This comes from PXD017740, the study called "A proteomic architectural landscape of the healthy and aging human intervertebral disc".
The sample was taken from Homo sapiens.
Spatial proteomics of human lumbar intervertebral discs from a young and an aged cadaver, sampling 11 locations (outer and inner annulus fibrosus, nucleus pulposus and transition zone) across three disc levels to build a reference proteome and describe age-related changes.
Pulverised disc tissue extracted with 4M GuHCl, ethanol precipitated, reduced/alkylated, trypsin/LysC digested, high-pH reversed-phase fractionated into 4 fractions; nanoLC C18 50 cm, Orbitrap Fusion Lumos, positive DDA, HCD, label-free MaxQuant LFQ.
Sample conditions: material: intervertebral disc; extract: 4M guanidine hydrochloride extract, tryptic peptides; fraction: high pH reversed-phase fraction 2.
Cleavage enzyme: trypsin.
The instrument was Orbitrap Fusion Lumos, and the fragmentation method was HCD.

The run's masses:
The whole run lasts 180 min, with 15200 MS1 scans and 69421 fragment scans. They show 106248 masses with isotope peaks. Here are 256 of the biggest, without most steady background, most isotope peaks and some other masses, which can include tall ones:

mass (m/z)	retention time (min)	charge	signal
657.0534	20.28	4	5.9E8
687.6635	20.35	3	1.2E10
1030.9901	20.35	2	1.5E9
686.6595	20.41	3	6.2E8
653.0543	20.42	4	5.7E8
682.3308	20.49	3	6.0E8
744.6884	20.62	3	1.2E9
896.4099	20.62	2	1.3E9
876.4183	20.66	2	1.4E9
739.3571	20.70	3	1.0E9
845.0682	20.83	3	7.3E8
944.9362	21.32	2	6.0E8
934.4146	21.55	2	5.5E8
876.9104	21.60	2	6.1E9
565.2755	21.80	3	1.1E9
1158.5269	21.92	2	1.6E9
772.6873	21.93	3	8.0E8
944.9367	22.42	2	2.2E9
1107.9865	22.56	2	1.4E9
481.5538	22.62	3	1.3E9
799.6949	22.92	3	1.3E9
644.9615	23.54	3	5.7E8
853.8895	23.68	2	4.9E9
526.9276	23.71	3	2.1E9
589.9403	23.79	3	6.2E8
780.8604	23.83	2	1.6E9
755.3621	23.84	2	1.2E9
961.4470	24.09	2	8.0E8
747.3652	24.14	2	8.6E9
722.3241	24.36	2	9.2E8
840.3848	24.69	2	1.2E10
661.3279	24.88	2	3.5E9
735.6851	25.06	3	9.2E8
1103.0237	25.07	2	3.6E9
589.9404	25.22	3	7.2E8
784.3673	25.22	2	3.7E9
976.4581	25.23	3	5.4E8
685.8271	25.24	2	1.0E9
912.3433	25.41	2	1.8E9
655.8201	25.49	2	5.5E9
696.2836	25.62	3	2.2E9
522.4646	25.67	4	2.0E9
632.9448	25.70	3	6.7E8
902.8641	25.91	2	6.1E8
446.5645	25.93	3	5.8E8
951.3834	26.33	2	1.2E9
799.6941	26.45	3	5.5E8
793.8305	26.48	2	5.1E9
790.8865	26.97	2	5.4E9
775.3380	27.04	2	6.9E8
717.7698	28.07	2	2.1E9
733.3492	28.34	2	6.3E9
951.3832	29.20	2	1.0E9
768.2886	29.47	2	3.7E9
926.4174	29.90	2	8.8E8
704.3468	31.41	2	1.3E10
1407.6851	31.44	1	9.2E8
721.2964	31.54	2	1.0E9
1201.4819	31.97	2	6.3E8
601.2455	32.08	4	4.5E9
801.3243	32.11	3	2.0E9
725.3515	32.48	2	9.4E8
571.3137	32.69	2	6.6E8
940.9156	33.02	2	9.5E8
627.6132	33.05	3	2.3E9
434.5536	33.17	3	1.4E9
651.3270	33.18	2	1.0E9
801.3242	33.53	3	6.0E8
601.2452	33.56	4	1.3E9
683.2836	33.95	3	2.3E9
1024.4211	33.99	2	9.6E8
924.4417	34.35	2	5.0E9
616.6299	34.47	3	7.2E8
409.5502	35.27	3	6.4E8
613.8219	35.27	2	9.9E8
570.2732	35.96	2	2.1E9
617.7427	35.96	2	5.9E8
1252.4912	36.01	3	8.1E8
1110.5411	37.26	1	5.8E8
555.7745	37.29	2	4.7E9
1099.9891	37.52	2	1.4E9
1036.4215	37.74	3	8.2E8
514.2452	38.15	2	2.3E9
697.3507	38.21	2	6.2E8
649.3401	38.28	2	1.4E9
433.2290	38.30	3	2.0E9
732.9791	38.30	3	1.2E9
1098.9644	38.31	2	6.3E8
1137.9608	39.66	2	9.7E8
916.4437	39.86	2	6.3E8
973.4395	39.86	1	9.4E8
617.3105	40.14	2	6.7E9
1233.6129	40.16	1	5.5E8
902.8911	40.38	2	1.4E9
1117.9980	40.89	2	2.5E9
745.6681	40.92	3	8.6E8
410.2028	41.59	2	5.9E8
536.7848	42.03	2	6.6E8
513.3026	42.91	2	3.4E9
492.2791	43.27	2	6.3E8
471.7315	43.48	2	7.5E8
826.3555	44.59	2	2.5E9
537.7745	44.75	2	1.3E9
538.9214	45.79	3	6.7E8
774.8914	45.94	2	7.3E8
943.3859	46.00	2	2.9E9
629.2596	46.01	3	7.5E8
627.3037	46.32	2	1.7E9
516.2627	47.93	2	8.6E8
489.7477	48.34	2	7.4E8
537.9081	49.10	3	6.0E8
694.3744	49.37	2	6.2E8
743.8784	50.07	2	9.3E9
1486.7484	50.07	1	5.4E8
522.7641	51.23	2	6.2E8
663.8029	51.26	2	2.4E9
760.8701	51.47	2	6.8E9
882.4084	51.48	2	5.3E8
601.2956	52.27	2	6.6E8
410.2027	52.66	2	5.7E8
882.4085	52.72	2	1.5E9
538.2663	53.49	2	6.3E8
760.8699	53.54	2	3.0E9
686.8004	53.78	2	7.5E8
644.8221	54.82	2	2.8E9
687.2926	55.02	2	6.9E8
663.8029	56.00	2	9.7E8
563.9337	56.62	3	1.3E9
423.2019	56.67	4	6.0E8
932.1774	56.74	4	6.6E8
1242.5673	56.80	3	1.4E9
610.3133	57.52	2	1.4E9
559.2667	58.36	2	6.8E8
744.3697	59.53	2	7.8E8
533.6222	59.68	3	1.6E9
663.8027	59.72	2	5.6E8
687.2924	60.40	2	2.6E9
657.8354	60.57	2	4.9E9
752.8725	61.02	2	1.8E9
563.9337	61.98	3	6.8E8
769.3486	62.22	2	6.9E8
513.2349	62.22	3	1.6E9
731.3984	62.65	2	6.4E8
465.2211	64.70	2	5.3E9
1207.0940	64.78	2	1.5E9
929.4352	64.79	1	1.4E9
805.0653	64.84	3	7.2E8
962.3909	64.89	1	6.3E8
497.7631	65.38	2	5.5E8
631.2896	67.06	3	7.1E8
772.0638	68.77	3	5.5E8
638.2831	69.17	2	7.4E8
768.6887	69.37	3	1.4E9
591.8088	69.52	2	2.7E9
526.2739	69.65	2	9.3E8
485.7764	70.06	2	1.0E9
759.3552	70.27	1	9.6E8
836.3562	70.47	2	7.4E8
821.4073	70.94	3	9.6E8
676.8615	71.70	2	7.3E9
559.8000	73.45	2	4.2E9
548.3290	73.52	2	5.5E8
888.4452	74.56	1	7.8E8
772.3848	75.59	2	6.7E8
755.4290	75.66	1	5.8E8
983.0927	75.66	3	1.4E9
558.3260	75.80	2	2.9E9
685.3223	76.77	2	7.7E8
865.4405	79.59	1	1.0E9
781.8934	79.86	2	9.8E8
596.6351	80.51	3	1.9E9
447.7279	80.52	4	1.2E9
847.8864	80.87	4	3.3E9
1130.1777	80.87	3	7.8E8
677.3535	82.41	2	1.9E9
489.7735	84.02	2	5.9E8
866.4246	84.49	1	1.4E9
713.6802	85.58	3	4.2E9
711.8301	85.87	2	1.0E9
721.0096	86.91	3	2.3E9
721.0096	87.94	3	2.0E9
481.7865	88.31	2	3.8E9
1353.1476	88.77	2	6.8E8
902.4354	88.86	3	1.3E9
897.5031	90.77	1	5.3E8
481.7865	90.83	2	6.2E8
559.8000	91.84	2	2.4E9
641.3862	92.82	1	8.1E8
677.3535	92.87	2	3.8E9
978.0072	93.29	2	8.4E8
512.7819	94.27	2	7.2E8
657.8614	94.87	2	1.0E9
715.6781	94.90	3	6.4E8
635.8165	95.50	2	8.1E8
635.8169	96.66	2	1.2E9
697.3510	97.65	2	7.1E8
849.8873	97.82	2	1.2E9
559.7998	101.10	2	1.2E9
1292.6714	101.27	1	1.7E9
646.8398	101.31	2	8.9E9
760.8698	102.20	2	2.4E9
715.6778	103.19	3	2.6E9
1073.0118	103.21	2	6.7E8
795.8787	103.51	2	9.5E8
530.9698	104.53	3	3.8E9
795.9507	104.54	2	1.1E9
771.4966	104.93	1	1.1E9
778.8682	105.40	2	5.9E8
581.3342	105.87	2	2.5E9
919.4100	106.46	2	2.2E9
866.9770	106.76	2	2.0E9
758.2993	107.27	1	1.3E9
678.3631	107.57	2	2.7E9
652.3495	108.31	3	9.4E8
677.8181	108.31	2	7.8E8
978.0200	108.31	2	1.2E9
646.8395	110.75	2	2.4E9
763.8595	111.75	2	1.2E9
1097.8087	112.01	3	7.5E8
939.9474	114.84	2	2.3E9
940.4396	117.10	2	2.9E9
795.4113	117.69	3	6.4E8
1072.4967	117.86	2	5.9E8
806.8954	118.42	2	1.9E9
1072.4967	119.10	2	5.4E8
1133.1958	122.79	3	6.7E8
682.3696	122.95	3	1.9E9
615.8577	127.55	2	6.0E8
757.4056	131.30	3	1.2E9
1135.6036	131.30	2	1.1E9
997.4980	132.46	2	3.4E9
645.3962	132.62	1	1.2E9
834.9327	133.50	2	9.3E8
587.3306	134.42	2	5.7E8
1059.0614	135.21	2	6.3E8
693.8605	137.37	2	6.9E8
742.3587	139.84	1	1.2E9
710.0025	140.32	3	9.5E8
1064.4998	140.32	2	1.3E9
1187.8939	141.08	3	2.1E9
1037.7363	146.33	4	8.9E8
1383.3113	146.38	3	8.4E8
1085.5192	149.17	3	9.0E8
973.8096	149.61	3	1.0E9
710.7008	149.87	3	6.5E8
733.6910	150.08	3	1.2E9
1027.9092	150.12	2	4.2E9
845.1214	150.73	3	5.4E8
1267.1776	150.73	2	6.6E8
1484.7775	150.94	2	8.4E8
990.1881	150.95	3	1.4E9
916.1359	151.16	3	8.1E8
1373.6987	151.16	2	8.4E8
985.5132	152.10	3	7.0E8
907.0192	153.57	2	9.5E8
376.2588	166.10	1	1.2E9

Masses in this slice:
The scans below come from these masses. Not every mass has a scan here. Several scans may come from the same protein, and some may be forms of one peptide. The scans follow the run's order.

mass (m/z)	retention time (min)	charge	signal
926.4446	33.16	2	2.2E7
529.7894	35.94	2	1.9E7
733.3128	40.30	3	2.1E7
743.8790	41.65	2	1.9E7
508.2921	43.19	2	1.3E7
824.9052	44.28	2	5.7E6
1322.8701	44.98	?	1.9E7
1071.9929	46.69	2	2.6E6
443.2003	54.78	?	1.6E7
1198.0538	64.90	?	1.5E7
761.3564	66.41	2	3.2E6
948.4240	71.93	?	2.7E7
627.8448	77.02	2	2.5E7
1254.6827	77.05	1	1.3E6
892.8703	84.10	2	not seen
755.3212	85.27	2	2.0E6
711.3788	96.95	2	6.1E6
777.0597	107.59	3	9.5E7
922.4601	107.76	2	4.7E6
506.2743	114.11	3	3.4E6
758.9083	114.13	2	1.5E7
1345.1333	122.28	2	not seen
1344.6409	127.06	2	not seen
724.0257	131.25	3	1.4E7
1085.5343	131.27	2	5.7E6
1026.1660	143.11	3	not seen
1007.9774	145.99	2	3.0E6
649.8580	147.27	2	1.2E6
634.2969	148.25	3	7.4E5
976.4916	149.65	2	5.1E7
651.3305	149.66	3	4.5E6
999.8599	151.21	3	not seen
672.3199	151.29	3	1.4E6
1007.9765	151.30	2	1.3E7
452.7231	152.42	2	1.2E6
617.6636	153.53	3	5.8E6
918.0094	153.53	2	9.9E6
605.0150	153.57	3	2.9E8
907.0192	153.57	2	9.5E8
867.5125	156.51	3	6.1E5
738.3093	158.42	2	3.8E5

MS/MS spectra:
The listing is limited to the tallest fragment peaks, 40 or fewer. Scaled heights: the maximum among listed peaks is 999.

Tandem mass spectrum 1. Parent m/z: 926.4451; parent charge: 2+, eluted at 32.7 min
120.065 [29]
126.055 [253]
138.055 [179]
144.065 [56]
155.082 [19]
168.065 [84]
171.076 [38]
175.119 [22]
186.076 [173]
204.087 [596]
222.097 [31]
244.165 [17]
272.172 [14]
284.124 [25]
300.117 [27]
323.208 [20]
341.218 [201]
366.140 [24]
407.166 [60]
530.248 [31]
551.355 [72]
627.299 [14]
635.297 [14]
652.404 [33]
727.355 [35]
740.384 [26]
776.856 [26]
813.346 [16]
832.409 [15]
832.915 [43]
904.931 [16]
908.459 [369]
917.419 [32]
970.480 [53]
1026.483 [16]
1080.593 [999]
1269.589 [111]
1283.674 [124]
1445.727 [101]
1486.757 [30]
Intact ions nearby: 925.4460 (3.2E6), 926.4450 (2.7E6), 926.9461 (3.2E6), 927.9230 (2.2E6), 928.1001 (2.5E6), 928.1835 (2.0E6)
Candidate: DEAIT[Glycan:O-HexNAc3Hex1]PLPPK (strong)
Matched peaks: 244.165 y2; 341.218 y3; 551.355 y5; 652.404 y6; 530.248 b5; 627.299 b6; 740.384 b7; 323.208 y3-18; 138.055 HexNAc fragment oxonium; 144.065 HexNAc fragment oxonium; 168.065 HexNAc-2H2O oxonium; 186.076 HexNAc-H2O oxonium; 204.087 HexNAc oxonium; 366.140 HexHexNAc oxonium; 1080.593 Y0; 1283.674 Y1

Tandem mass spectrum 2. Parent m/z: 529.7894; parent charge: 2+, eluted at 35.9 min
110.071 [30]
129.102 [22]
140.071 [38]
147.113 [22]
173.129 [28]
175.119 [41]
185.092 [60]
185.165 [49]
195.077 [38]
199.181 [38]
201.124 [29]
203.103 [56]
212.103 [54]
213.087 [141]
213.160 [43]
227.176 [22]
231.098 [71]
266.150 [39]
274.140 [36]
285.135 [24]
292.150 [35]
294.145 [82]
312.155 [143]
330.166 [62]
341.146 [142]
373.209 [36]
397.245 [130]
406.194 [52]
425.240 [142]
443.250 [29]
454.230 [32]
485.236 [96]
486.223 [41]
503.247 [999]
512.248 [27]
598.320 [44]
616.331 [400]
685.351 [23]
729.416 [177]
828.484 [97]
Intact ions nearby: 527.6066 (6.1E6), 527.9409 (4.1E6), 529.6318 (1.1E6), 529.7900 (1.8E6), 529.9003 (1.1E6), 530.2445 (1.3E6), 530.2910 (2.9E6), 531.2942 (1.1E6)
Candidate: not identified

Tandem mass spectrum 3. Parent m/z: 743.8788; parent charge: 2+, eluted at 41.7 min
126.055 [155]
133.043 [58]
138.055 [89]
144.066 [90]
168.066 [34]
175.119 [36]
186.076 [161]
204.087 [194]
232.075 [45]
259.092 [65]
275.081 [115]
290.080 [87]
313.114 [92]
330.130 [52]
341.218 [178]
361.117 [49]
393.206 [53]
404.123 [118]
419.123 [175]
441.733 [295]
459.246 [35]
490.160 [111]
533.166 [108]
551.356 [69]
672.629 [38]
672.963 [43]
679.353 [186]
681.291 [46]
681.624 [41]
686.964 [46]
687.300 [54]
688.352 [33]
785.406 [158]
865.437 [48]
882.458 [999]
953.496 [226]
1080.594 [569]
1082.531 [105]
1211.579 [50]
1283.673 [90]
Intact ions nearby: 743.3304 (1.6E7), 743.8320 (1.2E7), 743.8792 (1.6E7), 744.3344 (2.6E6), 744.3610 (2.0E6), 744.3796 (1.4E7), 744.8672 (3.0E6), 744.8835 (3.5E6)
Candidate: unidentified

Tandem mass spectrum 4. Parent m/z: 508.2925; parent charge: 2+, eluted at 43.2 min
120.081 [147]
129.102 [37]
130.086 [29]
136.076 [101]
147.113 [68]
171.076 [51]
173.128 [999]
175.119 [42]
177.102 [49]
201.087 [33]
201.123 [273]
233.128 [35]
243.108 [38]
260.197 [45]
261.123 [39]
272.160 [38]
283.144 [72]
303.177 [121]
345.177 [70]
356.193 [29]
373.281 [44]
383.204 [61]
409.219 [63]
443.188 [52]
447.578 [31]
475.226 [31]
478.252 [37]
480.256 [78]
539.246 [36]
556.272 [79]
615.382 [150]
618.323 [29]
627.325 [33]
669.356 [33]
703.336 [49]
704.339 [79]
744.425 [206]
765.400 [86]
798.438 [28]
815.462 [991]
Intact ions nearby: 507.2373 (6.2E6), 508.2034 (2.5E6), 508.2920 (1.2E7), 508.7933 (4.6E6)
Candidate: SLAENQLLK (very strong)
Matched peaks: 147.113 y1; 260.197 y2; 373.281 y3; 615.382 y5; 744.425 y6; 815.462 y7; 201.123 b2; 272.160 b3; 129.102 y1-18; 130.086 y1-17; 798.438 y7-17; 173.128 a2; 201.087 AE internal; 243.108 NQ internal; 356.193 NQL internal; 443.188 AENQ internal

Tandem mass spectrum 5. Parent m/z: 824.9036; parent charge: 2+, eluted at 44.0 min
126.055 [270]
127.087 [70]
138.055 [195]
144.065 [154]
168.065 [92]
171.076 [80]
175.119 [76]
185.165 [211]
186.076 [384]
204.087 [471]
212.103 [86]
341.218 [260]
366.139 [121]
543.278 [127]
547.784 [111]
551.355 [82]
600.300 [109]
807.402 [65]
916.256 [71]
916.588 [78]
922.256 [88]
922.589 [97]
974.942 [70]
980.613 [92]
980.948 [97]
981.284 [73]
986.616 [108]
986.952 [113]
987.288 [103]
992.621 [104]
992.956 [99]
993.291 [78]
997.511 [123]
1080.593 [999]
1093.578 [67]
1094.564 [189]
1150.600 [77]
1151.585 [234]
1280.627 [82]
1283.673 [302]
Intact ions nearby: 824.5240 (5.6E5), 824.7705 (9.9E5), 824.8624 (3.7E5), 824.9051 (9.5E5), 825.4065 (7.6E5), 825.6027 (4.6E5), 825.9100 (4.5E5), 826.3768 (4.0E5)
Candidate: unknown

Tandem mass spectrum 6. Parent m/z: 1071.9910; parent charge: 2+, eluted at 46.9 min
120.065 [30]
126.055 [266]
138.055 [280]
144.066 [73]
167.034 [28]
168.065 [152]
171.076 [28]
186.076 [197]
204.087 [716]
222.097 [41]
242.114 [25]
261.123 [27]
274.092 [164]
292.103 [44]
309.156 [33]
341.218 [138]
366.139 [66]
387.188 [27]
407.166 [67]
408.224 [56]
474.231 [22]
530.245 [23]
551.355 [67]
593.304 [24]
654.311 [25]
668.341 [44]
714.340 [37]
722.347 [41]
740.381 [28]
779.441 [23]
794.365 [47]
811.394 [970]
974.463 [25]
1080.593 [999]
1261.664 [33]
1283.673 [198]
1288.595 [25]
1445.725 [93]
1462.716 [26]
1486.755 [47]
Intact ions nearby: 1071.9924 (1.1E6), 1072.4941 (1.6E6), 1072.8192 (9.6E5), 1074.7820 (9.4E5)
Candidate: no reliable match

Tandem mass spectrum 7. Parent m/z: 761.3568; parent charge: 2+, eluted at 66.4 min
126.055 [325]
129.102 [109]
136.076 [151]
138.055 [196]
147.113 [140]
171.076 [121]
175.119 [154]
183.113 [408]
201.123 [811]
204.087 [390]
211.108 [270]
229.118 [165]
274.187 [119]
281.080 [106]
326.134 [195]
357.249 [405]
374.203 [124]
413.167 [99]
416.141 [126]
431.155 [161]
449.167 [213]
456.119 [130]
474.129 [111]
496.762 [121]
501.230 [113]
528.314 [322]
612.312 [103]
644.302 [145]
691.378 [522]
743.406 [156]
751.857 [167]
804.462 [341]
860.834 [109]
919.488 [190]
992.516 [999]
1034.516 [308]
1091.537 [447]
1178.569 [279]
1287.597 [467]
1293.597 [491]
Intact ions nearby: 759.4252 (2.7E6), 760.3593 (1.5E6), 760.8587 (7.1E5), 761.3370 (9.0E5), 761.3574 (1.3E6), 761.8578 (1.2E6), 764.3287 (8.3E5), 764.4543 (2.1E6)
Candidate: EVDSGN[Deamidated]DIYGNPIK (very strong)
Matched peaks: 147.113 y1; 357.249 y3; 528.314 y5; 691.378 y6; 804.462 y7; 919.488 y8; 1034.516 y9; 1091.537 y10; 1178.569 y11; 1293.597 y12; 229.118 b2; 129.102 y1-18; 211.108 b2-18; 326.134 b3-18; 413.167 b4-18; 201.123 a2; 136.076 imm(Y)

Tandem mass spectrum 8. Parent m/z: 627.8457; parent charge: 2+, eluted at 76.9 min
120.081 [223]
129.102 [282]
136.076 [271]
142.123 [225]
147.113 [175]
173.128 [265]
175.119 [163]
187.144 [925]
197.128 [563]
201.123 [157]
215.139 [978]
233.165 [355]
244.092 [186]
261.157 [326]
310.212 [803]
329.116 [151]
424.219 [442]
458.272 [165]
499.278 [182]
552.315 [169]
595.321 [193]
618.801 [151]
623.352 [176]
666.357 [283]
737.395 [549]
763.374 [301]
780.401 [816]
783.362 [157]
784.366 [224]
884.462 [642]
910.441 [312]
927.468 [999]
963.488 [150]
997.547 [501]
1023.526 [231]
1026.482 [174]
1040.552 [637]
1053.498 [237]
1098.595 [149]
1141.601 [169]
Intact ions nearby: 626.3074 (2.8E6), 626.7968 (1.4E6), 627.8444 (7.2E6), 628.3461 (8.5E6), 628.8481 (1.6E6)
Candidate: LTLFNAK[Carbamyl]YNK (strong)
Matched peaks: 147.113 y1; 261.157 y2; 424.219 y3; 595.321 y4; 666.357 y5; 780.401 y6; 927.468 y7; 1040.552 y8; 1141.601 y9; 215.139 b2; 129.102 y1-18; 763.374 y6-17; 910.441 y7-17; 1023.526 y8-17; 197.128 b2-18; 310.212 b3-18; 187.144 a2; 120.081 imm(F); 136.076 imm(Y)

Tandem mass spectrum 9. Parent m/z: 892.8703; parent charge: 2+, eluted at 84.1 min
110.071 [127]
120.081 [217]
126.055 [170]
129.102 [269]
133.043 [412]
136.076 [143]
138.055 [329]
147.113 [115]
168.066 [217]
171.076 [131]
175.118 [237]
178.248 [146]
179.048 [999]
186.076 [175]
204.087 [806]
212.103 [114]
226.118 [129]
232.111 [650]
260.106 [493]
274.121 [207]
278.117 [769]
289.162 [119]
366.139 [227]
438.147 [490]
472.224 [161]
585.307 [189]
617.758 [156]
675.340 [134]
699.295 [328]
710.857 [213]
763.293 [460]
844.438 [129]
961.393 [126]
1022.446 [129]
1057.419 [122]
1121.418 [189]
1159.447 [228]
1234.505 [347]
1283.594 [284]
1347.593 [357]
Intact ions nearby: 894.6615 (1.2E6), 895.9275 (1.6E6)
Candidate: KENDEM[Oxidation]PTC[Carbamidomethyl]LLC[Carbamidomethyl]VC[Carbamidomethyl] (very strong)
Matched peaks: 179.048 y1; 278.117 y2; 438.147 y3; 1022.446 y8; 763.293 b6; 961.393 b8; 1121.418 b9; 1234.505 b10; 617.758 b10^2; 1347.593 b11; 260.106 y2-18; 699.295 b6-64; 1057.419 b9-64; 1283.594 b11-64; 472.224 PTC[Carbamidomethyl]L internal; 585.307 PTC[Carbamidomethyl]LL internal; 133.043 imm(C(cam))

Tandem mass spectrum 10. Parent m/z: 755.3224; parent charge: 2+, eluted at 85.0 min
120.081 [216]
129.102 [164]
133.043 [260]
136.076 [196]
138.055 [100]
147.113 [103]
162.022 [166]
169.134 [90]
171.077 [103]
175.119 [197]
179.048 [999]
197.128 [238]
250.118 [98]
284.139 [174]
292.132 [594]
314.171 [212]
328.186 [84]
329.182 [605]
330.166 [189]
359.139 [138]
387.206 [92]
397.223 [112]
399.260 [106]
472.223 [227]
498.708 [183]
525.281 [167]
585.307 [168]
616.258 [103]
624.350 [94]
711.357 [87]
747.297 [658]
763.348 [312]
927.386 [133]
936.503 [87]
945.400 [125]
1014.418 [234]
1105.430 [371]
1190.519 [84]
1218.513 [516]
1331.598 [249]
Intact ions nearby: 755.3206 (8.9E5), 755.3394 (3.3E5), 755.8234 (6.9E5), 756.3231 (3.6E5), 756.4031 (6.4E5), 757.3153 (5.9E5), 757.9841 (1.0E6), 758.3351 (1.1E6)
Candidate: KENDEMPTC[Carbamidomethyl]LLC[Carbamidomethyl] (very strong)
Matched peaks: 179.048 y1; 292.132 y2; 763.348 y6; 616.258 b5; 747.297 b6; 945.400 b8; 1105.430 b9; 1218.513 b10; 1331.598 b11; 387.206 y3-18; 927.386 b8-18; 1190.519 a10; 359.139 PTC[Carbamidomethyl] internal; 472.223 PTC[Carbamidomethyl]L internal; 585.307 PTC[Carbamidomethyl]LL internal; 133.043 imm(C(cam))

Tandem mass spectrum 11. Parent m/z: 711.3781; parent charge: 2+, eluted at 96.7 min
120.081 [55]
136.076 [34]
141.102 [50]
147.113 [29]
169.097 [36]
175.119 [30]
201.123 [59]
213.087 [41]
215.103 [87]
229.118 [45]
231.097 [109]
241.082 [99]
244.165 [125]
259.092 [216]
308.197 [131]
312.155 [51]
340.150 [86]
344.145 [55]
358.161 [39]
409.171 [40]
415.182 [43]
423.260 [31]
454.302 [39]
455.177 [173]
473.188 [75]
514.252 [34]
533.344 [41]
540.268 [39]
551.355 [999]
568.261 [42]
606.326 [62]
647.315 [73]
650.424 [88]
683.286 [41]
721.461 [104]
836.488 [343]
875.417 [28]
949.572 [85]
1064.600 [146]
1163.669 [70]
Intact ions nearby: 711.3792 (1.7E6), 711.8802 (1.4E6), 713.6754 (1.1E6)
Candidate: EEVDIDAVPPLPK (very strong)
Matched peaks: 147.113 y1; 244.165 y2; 454.302 y4; 551.355 y5; 650.424 y6; 721.461 y7; 836.488 y8; 949.572 y9; 1064.600 y10; 1163.669 y11; 259.092 b2; 358.161 b3; 473.188 b4; 241.082 b2-18; 340.150 b3-18; 455.177 b4-18; 568.261 b5-18; 683.286 b6-18; 231.097 a2; 201.123 EV-28 internal; 215.103 VD internal; 229.118 EV internal; 308.197 PPL internal; 344.145 EVD internal; 415.182 DIDA internal

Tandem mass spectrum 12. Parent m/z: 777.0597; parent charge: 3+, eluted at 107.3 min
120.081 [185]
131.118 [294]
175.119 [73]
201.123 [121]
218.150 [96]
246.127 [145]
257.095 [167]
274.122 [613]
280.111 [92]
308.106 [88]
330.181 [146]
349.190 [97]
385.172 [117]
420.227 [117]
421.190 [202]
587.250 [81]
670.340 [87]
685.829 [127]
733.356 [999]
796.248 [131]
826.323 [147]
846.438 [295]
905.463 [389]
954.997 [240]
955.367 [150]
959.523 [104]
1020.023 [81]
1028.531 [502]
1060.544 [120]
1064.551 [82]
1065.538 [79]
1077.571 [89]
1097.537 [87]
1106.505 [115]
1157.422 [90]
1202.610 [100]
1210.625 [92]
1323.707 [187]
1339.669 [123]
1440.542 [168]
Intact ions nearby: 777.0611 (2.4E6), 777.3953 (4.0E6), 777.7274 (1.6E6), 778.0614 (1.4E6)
Candidate: LC[Carbamidomethyl]FVTQLQHNEIIPSEAMAK (very strong)
Matched peaks: 218.150 y2; 349.190 y3; 420.227 y4; 733.356 y7; 846.438 y8; 959.523 y9; 1202.610 y11; 1339.669 y12; 670.340 y12^2; 905.463 y16^2; 954.997 y17^2; 1028.531 y18^2; 274.122 b2; 421.190 b3; 685.829 b11^2; 201.123 y2-17; 1020.023 y18-17^2; 246.127 a2; 280.111 C[Carbamidomethyl]F-28 internal; 308.106 C[Carbamidomethyl]F internal; 385.172 PSEA internal; 587.250 PSEAMA internal; 120.081 imm(F)

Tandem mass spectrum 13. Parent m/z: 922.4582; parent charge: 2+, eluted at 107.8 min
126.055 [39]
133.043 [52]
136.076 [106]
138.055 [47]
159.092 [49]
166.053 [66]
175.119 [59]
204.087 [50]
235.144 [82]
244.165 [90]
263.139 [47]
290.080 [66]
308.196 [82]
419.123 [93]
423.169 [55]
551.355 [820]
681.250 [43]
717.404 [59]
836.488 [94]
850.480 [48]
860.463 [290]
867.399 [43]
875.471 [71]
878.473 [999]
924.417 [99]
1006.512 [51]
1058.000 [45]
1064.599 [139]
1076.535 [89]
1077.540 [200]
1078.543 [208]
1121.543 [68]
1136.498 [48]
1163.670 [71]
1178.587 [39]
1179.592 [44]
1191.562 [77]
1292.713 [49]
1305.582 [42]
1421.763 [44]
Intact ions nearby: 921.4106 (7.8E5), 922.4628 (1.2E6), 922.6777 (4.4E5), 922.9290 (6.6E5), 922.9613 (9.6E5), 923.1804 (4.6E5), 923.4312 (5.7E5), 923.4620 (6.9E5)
Relative to scan 11, the neutral mass is about 422.16 Da heavier. Shared peaks include scan 11's y2, y5, y8, y10 and y11. Shifted by that mass: that scan's b2 to 681.250 (b5 here).
Candidate: VYC[Carbamidomethyl]EEVDIDAVPPLPK (very strong)
Matched peaks: 244.165 y2; 551.355 y5; 836.488 y8; 1064.599 y10; 1163.670 y11; 1292.713 y12; 1421.763 y13; 263.139 b2; 423.169 b3; 681.250 b5; 235.144 a2; 308.196 PPL internal; 419.123 C[Carbamidomethyl]EE internal; 133.043 imm(C(cam)); 136.076 imm(Y)

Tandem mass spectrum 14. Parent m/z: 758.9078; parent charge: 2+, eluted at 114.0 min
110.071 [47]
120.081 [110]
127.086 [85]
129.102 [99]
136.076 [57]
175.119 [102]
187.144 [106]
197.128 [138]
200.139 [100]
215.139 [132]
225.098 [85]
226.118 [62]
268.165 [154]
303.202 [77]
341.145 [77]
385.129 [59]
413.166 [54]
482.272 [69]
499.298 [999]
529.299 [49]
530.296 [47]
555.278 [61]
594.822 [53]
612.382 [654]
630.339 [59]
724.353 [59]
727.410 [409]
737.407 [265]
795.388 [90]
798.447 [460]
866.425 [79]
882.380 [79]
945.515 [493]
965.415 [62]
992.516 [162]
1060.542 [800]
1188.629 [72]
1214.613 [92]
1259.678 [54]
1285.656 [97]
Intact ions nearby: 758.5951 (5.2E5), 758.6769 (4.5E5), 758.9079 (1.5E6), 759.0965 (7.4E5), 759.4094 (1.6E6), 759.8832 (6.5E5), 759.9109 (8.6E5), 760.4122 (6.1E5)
Candidate: no confident match

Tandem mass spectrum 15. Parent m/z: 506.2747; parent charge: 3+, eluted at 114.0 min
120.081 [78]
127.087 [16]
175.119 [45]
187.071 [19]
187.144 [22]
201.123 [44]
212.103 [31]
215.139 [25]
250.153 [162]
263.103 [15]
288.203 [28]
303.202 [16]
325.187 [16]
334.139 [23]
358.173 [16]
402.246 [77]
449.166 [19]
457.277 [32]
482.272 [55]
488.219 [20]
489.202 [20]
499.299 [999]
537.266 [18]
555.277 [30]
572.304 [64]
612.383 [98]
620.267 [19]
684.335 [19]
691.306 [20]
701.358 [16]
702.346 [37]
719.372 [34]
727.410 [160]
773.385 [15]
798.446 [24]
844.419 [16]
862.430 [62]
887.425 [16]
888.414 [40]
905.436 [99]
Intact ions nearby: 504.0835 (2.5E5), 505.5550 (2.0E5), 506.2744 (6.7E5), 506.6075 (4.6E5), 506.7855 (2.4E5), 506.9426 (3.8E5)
Candidate: LTAK[Carbamyl]DFADIPNLR (moderate) or [Carbamyl]-LTAKDFADIPNLR (very weak)
Matched peaks for the leading candidate: 175.119 y1; 288.203 y2; 402.246 y3; 499.299 y4; 250.153 y4^2; 612.383 y5; 727.410 y6; 798.446 y7; 215.139 b2; 457.277 b4; 572.304 b5; 719.372 b6; 905.436 b8; 482.272 y4-17; 555.277 b5-17; 701.358 b6-18; 702.346 b6-17; 773.385 b7-17; 887.425 b8-18; 888.414 b8-17; 187.144 a2; 187.071 AD internal; 212.103 PN internal; 263.103 DF internal; 325.187 IPN internal; 334.139 DFA internal; 358.173 AK[Carbamyl]D internal; 449.166 DFAD internal; 120.081 imm(F)

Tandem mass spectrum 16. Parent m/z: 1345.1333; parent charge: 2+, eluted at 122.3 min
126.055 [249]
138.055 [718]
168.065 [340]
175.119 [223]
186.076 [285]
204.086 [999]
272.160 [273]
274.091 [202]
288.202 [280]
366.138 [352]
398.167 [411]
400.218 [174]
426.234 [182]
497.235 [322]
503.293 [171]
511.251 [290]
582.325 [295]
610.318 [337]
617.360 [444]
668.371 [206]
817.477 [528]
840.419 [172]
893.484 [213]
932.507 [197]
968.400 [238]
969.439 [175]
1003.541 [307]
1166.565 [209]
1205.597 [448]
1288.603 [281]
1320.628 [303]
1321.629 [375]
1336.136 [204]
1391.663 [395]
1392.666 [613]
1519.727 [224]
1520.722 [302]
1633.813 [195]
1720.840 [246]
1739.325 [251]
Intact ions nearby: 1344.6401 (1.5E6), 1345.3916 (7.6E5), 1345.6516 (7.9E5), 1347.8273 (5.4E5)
Candidate: LPDGQVTEESLQ[Deamidated]ADSDADSISLELR (strong)
Matched peaks: 175.119 y1; 288.202 y2; 617.360 y5; 817.477 y7; 932.507 y8; 1003.541 y9; 1205.597 y11; 1320.628 y12; 1391.663 y13; 1520.722 y14; 1720.840 y16; 1288.603 y24^2; 511.251 b5; 610.318 b6; 840.419 b8; 400.218 y3-17; 582.325 a6; 1336.136 precursor-18^2; 398.167 PDGQ internal; 497.235 PDGQV internal; 1321.629 y12 M+1; 1392.666 y13 M+1

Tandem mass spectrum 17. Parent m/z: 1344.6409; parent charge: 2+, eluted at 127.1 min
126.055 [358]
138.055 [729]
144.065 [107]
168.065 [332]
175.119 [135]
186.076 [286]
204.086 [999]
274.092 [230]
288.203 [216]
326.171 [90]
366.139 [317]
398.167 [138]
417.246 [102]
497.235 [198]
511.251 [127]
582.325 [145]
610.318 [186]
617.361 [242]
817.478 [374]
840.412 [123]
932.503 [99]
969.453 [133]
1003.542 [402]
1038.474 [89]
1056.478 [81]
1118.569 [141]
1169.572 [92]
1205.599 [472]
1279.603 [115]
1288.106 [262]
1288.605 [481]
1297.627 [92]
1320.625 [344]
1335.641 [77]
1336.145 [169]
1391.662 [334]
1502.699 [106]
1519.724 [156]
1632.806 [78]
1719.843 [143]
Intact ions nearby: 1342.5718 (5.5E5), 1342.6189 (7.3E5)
Relative to scan 16, this peptide measures about 0.98 Da lighter. Recurring here: scan 16's y2, y5, y7, y8, y9, y11, y12 and y13. Shifted by that mass, divided by the ion's charge: scan 16's y14 to 1519.724, y16 to 1719.843, y24^2 to 1288.106.
Candidate: LPDGQVTEESLQADSDADSISLELR (very strong)
Matched peaks: 175.119 y1; 288.203 y2; 417.246 y3; 617.361 y5; 817.478 y7; 932.503 y8; 1003.542 y9; 1118.569 y10; 1205.599 y11; 1320.625 y12; 1391.662 y13; 1519.724 y14; 1632.806 y15; 1719.843 y16; 1288.106 y24^2; 326.171 b3; 511.251 b5; 610.318 b6; 840.412 b8; 969.453 b9; 1056.478 b10; 1169.572 b11; 1297.627 b12; 1502.699 y14-17; 1038.474 b10-18; 582.325 a6; 1335.641 precursor-18^2; 398.167 PDGQ internal; 497.235 PDGQV internal; 1288.605 y24^2 M+1; 1336.145 precursor-18^2 M+1

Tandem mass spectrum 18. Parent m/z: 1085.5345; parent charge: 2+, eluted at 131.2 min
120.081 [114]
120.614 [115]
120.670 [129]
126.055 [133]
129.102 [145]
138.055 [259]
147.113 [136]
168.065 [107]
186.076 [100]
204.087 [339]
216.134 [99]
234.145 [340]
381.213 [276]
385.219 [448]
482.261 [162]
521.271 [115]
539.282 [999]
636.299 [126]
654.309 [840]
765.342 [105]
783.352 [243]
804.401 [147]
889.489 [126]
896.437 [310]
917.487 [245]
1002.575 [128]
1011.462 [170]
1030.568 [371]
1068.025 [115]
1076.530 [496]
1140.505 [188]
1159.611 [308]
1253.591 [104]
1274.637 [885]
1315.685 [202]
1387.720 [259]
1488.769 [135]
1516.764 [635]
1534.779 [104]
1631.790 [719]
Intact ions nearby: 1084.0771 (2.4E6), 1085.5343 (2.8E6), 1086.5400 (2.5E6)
Candidate: RLDFTGNLIEDIEDGTFSK (very strong)
Matched peaks: 147.113 y1; 234.145 y2; 381.213 y3; 482.261 y4; 539.282 y5; 654.309 y6; 783.352 y7; 896.437 y8; 1011.462 y9; 1140.505 y10; 1253.591 y11; 385.219 b3; 804.401 b7; 917.487 b8; 1030.568 b9; 1159.611 b10; 1274.637 b11; 1387.720 b12; 1516.764 b13; 1631.790 b14; 129.102 y1-18; 216.134 y2-18; 521.271 y5-18; 636.299 y6-18; 765.342 y7-18; 889.489 a8; 1002.575 a9; 1488.769 a13; 1076.530 precursor-18^2; 120.081 imm(F)

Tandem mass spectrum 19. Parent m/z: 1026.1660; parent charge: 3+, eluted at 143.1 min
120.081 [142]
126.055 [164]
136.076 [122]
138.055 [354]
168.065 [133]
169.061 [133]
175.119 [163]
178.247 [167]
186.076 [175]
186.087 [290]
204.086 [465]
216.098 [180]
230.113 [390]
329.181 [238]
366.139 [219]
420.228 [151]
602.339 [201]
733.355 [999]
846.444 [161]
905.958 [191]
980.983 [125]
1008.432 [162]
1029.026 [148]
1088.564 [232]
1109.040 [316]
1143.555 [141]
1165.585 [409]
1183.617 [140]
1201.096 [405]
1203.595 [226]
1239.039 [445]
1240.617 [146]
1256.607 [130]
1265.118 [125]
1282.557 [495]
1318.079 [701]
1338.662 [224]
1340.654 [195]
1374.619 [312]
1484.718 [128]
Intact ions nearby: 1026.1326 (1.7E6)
Against scan 12, the neutral mass is about 747.32 Da heavier. Recurring here: that scan's y4, y7 and y8.
Candidate: GQSQFQALC[Carbamidomethyl]FVTQLQHN[Deamidated]EIIPSEAMAK (very strong)
Matched peaks: 420.228 y4; 733.355 y7; 846.444 y8; 1088.564 y10; 1203.595 y11; 1340.654 y12; 905.958 y16^2; 1029.026 y18^2; 1109.040 y19^2; 1165.585 y20^2; 1201.096 y21^2; 1265.118 y22^2; 1338.662 y23^2; 186.087 b2; 1256.607 y22-17^2; 169.061 b2-17; 216.098 QS internal; 230.113 TQ internal; 329.181 VTQ internal; 120.081 imm(F)

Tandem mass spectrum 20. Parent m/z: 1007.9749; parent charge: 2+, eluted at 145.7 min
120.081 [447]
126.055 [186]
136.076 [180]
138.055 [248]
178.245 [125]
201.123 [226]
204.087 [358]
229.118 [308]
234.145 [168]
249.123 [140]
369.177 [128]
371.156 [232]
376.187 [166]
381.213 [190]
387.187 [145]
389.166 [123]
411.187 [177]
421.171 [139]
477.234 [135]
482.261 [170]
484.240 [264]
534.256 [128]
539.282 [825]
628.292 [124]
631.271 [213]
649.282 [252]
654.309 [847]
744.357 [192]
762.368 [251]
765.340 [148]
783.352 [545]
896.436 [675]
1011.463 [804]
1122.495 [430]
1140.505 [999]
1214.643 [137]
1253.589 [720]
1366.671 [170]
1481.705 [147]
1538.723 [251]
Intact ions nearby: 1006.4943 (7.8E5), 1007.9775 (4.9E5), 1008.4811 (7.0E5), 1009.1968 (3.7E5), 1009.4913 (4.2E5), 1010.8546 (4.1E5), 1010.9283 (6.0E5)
Against scan 18, the neutral mass is about 155.12 Da lighter. Recurring here: scan 18's y4, y5, y6, y7, y8, y9, y10 and y11. Moved by the same mass: scan 18's b7 to 649.282 (b6 here), b8 to 762.368 (b7 here).
Candidate: LDFTGN[Deamidated]LIEDIEDGTFSK (very strong)
Matched peaks: 234.145 y2; 381.213 y3; 482.261 y4; 539.282 y5; 654.309 y6; 783.352 y7; 896.436 y8; 1011.463 y9; 1140.505 y10; 1253.589 y11; 1366.671 y12; 1481.705 y13; 1538.723 y14; 229.118 b2; 376.187 b3; 477.234 b4; 534.256 b5; 649.282 b6; 762.368 b7; 765.340 y7-18; 1122.495 y10-18; 631.271 b6-18; 744.357 b7-18; 201.123 a2; 249.123 FT internal; 387.187 TGN[Deamidated]L internal; 421.171 DFTG internal; 120.081 imm(F)

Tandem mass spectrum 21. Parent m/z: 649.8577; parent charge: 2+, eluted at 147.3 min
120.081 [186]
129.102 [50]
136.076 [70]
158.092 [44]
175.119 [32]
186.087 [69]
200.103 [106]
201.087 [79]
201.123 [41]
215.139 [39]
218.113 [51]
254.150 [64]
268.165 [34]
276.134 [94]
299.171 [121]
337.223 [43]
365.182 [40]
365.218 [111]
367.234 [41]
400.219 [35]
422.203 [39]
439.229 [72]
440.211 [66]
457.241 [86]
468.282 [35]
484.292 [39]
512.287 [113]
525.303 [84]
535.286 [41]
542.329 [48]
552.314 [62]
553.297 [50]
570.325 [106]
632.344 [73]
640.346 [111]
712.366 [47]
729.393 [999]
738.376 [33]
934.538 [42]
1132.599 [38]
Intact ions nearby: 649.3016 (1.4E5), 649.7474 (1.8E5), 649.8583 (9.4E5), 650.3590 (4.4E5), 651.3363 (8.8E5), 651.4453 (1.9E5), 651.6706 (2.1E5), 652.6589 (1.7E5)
Candidate: NALTGLPPGLFQA (very strong)
Matched peaks: 218.113 y2; 365.182 y3; 535.286 y5; 632.344 y6; 729.393 y7; 186.087 b2; 299.171 b3; 400.219 b4; 457.241 b5; 570.325 b6; 934.538 b10; 200.103 y2-18; 201.087 y2-17; 712.366 y7-17; 439.229 b5-18; 440.211 b5-17; 552.314 b6-18; 553.297 b6-17; 158.092 a2; 542.329 a6; 215.139 LT internal; 268.165 GLP internal; 276.134 FQ internal; 365.218 GLPP internal; 512.287 PPGLF internal; 640.346 PPGLFQ internal; 120.081 imm(F)

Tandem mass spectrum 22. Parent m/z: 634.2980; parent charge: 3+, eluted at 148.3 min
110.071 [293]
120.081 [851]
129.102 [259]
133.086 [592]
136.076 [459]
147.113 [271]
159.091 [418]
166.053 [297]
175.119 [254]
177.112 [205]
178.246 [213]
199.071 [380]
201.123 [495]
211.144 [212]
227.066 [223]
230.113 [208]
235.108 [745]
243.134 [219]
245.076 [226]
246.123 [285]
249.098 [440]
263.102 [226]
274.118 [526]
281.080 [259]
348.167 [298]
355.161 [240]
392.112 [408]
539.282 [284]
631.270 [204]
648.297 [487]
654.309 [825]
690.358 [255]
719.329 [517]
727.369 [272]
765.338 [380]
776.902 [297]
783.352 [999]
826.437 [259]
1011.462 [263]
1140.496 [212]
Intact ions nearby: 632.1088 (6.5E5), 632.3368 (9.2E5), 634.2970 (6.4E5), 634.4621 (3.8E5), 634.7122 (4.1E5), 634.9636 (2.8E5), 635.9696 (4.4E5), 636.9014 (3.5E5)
Relative to scan 18, this peptide measures about 269.18 Da lighter. Shared peaks include scan 18's y1, y5, y6, y7, y9 and y10. Moved by the same mass: that scan's b8 to 648.297 (b6 here).
Candidate: DFTGNLIEDIEDGTFSK (very strong)
Matched peaks: 147.113 y1; 539.282 y5; 654.309 y6; 783.352 y7; 1011.462 y9; 1140.496 y10; 263.102 b2; 648.297 b6; 129.102 y1-18; 765.338 y7-18; 631.270 b6-17; 235.108 a2; 120.081 imm(F)

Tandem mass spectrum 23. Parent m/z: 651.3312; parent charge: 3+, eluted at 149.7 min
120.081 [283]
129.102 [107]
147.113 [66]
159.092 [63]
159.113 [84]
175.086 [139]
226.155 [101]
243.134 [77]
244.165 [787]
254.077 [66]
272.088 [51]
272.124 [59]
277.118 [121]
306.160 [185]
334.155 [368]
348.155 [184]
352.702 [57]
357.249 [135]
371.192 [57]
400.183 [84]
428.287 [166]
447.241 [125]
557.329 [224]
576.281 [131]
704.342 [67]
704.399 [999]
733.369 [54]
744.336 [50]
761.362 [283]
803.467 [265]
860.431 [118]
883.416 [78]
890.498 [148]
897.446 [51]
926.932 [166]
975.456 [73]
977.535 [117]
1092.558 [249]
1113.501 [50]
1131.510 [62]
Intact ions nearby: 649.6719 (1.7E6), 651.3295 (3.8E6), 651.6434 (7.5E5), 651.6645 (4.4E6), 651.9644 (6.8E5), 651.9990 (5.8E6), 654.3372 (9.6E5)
Candidate: FWLEQGVDSSVFEALPK (very strong)
Matched peaks: 147.113 y1; 244.165 y2; 357.249 y3; 428.287 y4; 557.329 y5; 704.399 y6; 352.702 y6^2; 803.467 y7; 890.498 y8; 977.535 y9; 1092.558 y10; 334.155 b2; 447.241 b3; 576.281 b4; 704.342 b5; 761.362 b6; 860.431 b7; 975.456 b8; 129.102 y1-18; 226.155 y2-18; 744.336 b6-17; 1131.510 b10-18; 306.160 a2; 733.369 a6; 243.134 LE internal; 272.124 GVD internal; 277.118 FE internal; 348.155 FEA internal; 371.192 LEQ internal; 400.183 QGVD internal; 120.081 imm(F); 159.092 imm(W)

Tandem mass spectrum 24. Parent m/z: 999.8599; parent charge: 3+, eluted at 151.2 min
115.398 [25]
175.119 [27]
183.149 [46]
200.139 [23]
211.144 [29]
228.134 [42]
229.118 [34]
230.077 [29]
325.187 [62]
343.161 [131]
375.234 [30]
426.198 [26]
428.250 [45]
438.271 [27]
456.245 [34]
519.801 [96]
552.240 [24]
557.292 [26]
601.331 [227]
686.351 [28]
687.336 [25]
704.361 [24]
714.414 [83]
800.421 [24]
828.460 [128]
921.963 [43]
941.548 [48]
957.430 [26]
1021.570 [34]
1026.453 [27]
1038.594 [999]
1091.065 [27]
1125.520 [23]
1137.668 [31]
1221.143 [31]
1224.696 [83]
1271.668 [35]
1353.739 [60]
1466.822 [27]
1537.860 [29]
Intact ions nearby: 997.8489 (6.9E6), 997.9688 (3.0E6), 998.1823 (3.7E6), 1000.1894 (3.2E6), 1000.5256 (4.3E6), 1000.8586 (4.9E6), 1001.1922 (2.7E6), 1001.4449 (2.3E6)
Candidate: LNN[Deamidated]LTFLYLDHN[Deamidated]ALESVPLNLPESLR (moderate) or LN[Deamidated]NLTFLYLDHN[Deamidated]ALESVPLNLPESLR (very weak)
Matched peaks for the leading candidate: 175.119 y1; 375.234 y3; 601.331 y5; 714.414 y6; 828.460 y7; 941.548 y8; 1038.594 y9; 519.801 y9^2; 1137.668 y10; 1224.696 y11; 1353.739 y12; 1466.822 y13; 1537.860 y14; 1091.065 y19^2; 1221.143 y21^2; 1271.668 y22^2; 228.134 b2; 343.161 b3; 456.245 b4; 557.292 b5; 704.361 b6; 1021.570 y9-17; 686.351 b6-18; 687.336 b6-17; 800.421 b7-17; 200.139 a2; 428.250 a4; 183.149 PL-28 internal; 211.144 PL internal; 229.118 N[Deamidated]L internal; 230.077 NN[Deamidated] internal; 325.187 PLN internal; 438.271 PLNL internal

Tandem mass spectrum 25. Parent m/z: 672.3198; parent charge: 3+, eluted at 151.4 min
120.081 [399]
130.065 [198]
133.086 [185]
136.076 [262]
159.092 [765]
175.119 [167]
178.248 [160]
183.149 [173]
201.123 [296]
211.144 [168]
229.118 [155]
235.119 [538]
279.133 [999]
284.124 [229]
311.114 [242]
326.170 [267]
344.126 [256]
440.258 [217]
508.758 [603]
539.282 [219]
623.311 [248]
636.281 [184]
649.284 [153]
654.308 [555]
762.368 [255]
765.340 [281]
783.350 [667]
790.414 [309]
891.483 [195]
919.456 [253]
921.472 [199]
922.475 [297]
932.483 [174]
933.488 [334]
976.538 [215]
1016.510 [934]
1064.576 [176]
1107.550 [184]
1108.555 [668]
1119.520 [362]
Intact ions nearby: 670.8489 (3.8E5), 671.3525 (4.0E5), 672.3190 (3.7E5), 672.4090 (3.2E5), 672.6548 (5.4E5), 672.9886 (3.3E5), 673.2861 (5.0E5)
The same neutral mass as scan 20, in a different charge state, but 6 min later. Shared peaks include scan 20's b2, b6, b7, y5, y6 and y7.
Candidate: LDFTGN[Deamidated]LIEDIEDGTFSK (strong)
Matched peaks: 539.282 y5; 654.308 y6; 783.350 y7; 229.118 b2; 649.284 b6; 762.368 b7; 1119.520 b10; 765.340 y7-18; 201.123 a2; 120.081 imm(F)

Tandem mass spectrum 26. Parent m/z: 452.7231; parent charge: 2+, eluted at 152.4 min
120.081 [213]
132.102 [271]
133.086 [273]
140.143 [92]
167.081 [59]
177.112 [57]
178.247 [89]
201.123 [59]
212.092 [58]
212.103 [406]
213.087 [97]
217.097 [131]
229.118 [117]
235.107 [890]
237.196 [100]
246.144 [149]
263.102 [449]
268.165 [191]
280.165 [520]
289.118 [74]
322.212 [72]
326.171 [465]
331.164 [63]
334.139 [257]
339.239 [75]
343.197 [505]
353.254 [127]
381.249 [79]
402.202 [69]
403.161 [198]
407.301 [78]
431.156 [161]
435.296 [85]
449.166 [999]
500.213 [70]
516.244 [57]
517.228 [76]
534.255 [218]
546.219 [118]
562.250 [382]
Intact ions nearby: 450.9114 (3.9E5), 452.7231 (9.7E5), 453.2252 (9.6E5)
Candidate: DFADIPNL (very strong)
Matched peaks: 132.102 y1; 246.144 y2; 343.197 y3; 263.102 b2; 334.139 b3; 449.166 b4; 562.250 b5; 229.118 y2-17; 326.171 y3-17; 431.156 b4-18; 235.107 a2; 534.255 a5; 212.103 PN internal; 120.081 imm(F)

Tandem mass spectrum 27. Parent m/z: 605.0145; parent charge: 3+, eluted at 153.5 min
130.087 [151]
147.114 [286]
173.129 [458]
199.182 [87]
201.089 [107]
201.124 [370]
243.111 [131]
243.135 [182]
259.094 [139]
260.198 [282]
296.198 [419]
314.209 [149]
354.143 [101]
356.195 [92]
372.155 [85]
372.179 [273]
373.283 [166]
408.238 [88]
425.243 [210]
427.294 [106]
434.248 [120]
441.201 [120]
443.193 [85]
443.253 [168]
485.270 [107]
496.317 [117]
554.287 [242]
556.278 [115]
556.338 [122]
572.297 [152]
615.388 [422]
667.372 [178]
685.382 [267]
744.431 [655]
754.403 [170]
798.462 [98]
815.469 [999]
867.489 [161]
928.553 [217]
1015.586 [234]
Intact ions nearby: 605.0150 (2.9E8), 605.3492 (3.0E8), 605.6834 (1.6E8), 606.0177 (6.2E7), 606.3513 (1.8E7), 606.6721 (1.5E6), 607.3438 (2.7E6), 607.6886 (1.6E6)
Relative to scan 4, this peptide measures about 797.45 Da heavier. Recurring here: that scan's y1, y2, y3, y5, y6 and y7.
Candidate: LSLLEELSLAENQLLK (very strong)
Matched peaks: 147.114 y1; 260.198 y2; 373.283 y3; 615.388 y5; 744.431 y6; 815.469 y7; 408.238 y7^2; 928.553 y8; 1015.586 y9; 201.124 b2; 314.209 b3; 427.294 b4; 556.338 b5; 685.382 b6; 798.462 b7; 130.087 y1-17; 296.198 b3-18; 667.372 b6-18; 867.489 b8-18; 173.129 a2; 201.089 AE internal; 243.111 NQ internal; 243.135 LE internal; 259.094 EE internal; 354.143 ENQ-18 internal; 356.195 NQL internal; 372.155 ENQ internal; 372.179 LEE internal; 443.193 AENQ internal; 443.253 SLLE internal

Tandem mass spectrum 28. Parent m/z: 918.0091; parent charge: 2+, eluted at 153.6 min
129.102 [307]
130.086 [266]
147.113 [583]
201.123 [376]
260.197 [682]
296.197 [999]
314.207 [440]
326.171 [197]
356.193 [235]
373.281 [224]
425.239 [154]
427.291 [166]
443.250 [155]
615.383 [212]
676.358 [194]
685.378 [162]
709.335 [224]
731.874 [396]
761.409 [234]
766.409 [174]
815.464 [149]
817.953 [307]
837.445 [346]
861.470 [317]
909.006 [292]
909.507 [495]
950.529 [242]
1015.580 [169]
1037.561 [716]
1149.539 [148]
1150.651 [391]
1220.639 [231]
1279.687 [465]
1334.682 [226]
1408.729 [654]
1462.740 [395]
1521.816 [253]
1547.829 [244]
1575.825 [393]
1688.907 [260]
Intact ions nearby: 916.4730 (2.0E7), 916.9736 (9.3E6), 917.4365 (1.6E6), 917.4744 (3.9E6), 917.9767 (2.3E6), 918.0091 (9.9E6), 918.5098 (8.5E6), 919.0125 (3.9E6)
Candidate: unknown

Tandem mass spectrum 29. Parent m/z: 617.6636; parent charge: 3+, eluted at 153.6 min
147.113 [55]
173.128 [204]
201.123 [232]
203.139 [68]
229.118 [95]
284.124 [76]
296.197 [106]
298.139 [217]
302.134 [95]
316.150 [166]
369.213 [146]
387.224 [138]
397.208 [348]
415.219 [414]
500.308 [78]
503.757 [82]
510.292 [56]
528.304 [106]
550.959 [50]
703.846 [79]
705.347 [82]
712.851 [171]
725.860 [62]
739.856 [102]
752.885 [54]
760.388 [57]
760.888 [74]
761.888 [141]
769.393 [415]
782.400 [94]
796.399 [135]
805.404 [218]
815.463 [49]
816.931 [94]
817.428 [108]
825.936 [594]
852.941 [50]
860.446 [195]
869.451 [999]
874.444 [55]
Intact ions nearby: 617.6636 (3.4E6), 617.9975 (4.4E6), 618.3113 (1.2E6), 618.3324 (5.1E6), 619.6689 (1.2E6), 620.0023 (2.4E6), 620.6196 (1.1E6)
Candidate: LSLLEELSLAENQLLK and a calcium ion in place of two protons (+37.947 Da), position not fixed by the fragments (weak)
Matched peaks: 147.113 y1; 815.463 y7; 712.851 y12^2; 769.393 y13^2; 825.936 y14^2; 550.959 y14^3; 869.451 y15^2; 201.123 b2; 703.846 y12-18^2; 760.388 y13-18^2; 816.931 y14-18^2; 817.428 y14-17^2; 860.446 y15-18^2; 296.197 b3-18; 173.128 a2; 760.888 y13-18^2 M+1

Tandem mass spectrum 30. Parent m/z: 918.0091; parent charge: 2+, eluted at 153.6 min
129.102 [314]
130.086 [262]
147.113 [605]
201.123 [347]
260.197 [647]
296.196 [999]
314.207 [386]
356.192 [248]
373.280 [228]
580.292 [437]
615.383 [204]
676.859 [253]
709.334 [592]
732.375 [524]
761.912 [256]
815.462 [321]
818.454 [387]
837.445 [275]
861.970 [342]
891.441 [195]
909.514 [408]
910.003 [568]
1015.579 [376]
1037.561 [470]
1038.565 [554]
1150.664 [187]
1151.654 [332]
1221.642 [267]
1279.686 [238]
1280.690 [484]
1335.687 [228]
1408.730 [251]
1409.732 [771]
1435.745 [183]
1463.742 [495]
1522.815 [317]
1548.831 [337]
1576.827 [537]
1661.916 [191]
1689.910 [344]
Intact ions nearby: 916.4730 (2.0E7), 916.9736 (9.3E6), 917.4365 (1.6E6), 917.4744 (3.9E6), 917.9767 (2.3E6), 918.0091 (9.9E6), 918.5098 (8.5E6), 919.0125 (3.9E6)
Relative to scan 27, this peptide measures about 21.98 Da heavier. Shared peaks include that scan's b2, b3, y1, y2, y3, y5, y7 and y9.
Candidate: LSLLEELSLAENQLLK, carrying a sodium ion in place of a proton (+21.982 Da) at an undetermined site (strong)
Matched peaks: 147.113 y1; 260.197 y2; 373.280 y3; 615.383 y5; 815.462 y7; 1015.579 y9; 1279.686 y11; 1408.730 y12; 201.123 b2; 314.207 b3; 129.102 y1-18; 130.086 y1-17; 296.196 b3-18; 356.192 NQL internal

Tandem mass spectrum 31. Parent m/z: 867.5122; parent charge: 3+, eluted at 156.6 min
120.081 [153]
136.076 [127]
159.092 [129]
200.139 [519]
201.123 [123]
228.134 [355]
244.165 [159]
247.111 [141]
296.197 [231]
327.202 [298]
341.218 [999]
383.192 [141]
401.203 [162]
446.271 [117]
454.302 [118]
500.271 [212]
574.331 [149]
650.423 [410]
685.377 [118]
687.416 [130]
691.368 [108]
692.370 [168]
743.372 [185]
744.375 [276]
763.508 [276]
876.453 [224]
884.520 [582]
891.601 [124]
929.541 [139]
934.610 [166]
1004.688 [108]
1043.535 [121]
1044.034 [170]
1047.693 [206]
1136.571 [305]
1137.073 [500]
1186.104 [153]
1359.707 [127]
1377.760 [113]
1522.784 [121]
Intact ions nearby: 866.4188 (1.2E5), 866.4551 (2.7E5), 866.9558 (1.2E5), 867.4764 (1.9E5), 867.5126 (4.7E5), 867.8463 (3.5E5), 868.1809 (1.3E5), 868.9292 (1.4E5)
Candidate: LSLLEELSLAENQLLK[Carbamyl]LPVLPPK (very weak)
Matched peaks: 244.165 y2; 341.218 y3; 454.302 y4; 650.423 y6; 763.508 y7; 934.610 y8; 1047.693 y9; 201.123 b2; 685.377 b6; 296.197 b3-18; 401.203 SLAE internal

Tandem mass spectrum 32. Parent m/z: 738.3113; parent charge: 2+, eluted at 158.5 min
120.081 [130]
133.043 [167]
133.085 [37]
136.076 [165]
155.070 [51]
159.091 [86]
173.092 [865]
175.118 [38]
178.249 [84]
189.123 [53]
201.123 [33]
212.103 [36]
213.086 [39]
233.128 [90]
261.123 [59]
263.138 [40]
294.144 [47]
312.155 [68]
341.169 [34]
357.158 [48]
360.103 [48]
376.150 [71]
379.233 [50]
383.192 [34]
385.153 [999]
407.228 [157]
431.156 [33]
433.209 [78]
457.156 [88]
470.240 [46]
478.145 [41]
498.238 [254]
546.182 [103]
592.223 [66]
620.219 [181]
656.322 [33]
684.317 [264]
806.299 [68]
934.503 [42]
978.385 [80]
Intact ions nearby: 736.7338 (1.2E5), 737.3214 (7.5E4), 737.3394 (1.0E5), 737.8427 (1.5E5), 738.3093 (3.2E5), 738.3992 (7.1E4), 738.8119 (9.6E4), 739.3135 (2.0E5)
Candidate: [Gln->pyro-Glu]-QLC[Carbamidomethyl]LWDEDPYPG (strong)
Matched peaks: 173.092 y2; 433.209 y4; 978.385 y8; 385.153 b3; 498.238 b4; 684.317 b5; 357.158 a3; 470.240 a4; 656.322 a5; 213.086 DP internal; 233.128 PY-28 internal; 261.123 PY internal; 360.103 DED internal; 376.150 DPY internal; 431.156 WDE internal; 457.156 DEDP internal; 546.182 WDED internal; 133.043 imm(C(cam)); 136.076 imm(Y); 159.091 imm(W)

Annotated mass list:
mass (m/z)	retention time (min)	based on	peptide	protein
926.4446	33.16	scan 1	DEAIT[Glycan:O-HexNAc3Hex1]PLPPK	OGN
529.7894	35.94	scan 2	unassigned	-
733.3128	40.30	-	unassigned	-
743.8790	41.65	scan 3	unassigned	-
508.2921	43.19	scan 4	SLAENQLLK	OGN
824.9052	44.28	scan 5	unassigned	-
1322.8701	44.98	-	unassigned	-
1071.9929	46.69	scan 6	unassigned	-
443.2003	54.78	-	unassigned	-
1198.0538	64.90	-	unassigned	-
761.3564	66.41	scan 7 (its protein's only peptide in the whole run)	EVDSGN[Deamidated]DIYGNPIK	TIMP2 (rests on one peptide)
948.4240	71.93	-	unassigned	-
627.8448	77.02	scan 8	LTLFNAK[Carbamyl]YNK	OGN
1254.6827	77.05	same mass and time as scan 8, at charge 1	LTLFNAK[Carbamyl]YNK	OGN
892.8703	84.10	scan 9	KENDEM[Oxidation]PTC[Carbamidomethyl]LLC[Carbamidomethyl]VC[Carbamidomethyl]	OGN
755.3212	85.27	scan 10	KENDEMPTC[Carbamidomethyl]LLC[Carbamidomethyl]	OGN
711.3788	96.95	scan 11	EEVDIDAVPPLPK	OGN
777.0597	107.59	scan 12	LC[Carbamidomethyl]FVTQLQHNEIIPSEAMAK	OAF
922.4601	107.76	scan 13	VYC[Carbamidomethyl]EEVDIDAVPPLPK	OGN
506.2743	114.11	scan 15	LTAK[Carbamyl]DFADIPNLR (site uncertain)	OGN
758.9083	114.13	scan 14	unassigned	-
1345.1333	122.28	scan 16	LPDGQVTEESLQ[Deamidated]ADSDADSISLELR	OAF
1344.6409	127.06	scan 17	LPDGQVTEESLQADSDADSISLELR	OAF
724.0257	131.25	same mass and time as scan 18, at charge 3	RLDFTGNLIEDIEDGTFSK	OGN
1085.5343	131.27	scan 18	RLDFTGNLIEDIEDGTFSK	OGN
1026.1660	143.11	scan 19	GQSQFQALC[Carbamidomethyl]FVTQLQHN[Deamidated]EIIPSEAMAK	OAF
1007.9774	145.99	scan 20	LDFTGN[Deamidated]LIEDIEDGTFSK	OGN
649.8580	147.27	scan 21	NALTGLPPGLFQA	LRG1
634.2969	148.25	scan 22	DFTGNLIEDIEDGTFSK	OGN
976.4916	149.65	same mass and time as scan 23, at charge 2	FWLEQGVDSSVFEALPK	OAF
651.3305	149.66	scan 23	FWLEQGVDSSVFEALPK	OAF
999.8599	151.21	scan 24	LNN[Deamidated]LTFLYLDHN[Deamidated]ALESVPLNLPESLR (site uncertain)	OGN
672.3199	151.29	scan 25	LDFTGN[Deamidated]LIEDIEDGTFSK	OGN
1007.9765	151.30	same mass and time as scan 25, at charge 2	LDFTGN[Deamidated]LIEDIEDGTFSK	OGN
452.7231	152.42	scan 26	DFADIPNL	OGN
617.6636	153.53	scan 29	LSLLEELSLAENQLLK + a calcium ion in place of two protons (+37.947 Da) (site open) (only a guess)	OGN, if the peptide is right
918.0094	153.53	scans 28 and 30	LSLLEELSLAENQLLK with a sodium ion in place of a proton (+21.982 Da); the site is not settled	OGN
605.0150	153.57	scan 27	LSLLEELSLAENQLLK	OGN
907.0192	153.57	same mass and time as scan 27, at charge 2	LSLLEELSLAENQLLK	OGN
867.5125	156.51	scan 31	LSLLEELSLAENQLLK[Carbamyl]LPVLPPK (only a guess)	OGN, if the peptide is right
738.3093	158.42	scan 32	[Gln->pyro-Glu]-QLC[Carbamidomethyl]LWDEDPYPG	OAF

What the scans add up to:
- Scans 1, 4, 8, 9, 10, 11, 13, 15, 18, 20, 22, 24, 25, 26, 27 and 30: 14 peptides of Mimecan (OGN, P20774). These scans cover residues 76-99, 104-119, 134-181, 189-198 and 212-237 of its 298 residues. Scans 29 and 31 may belong here too.
- Scans 12, 16, 17, 19, 23 and 32: 5 peptides of Out at first protein homolog (OAF, Q86UD1). These scans cover residues 38-62, 93-119, 178-194 and 262-273 of its 273 residues.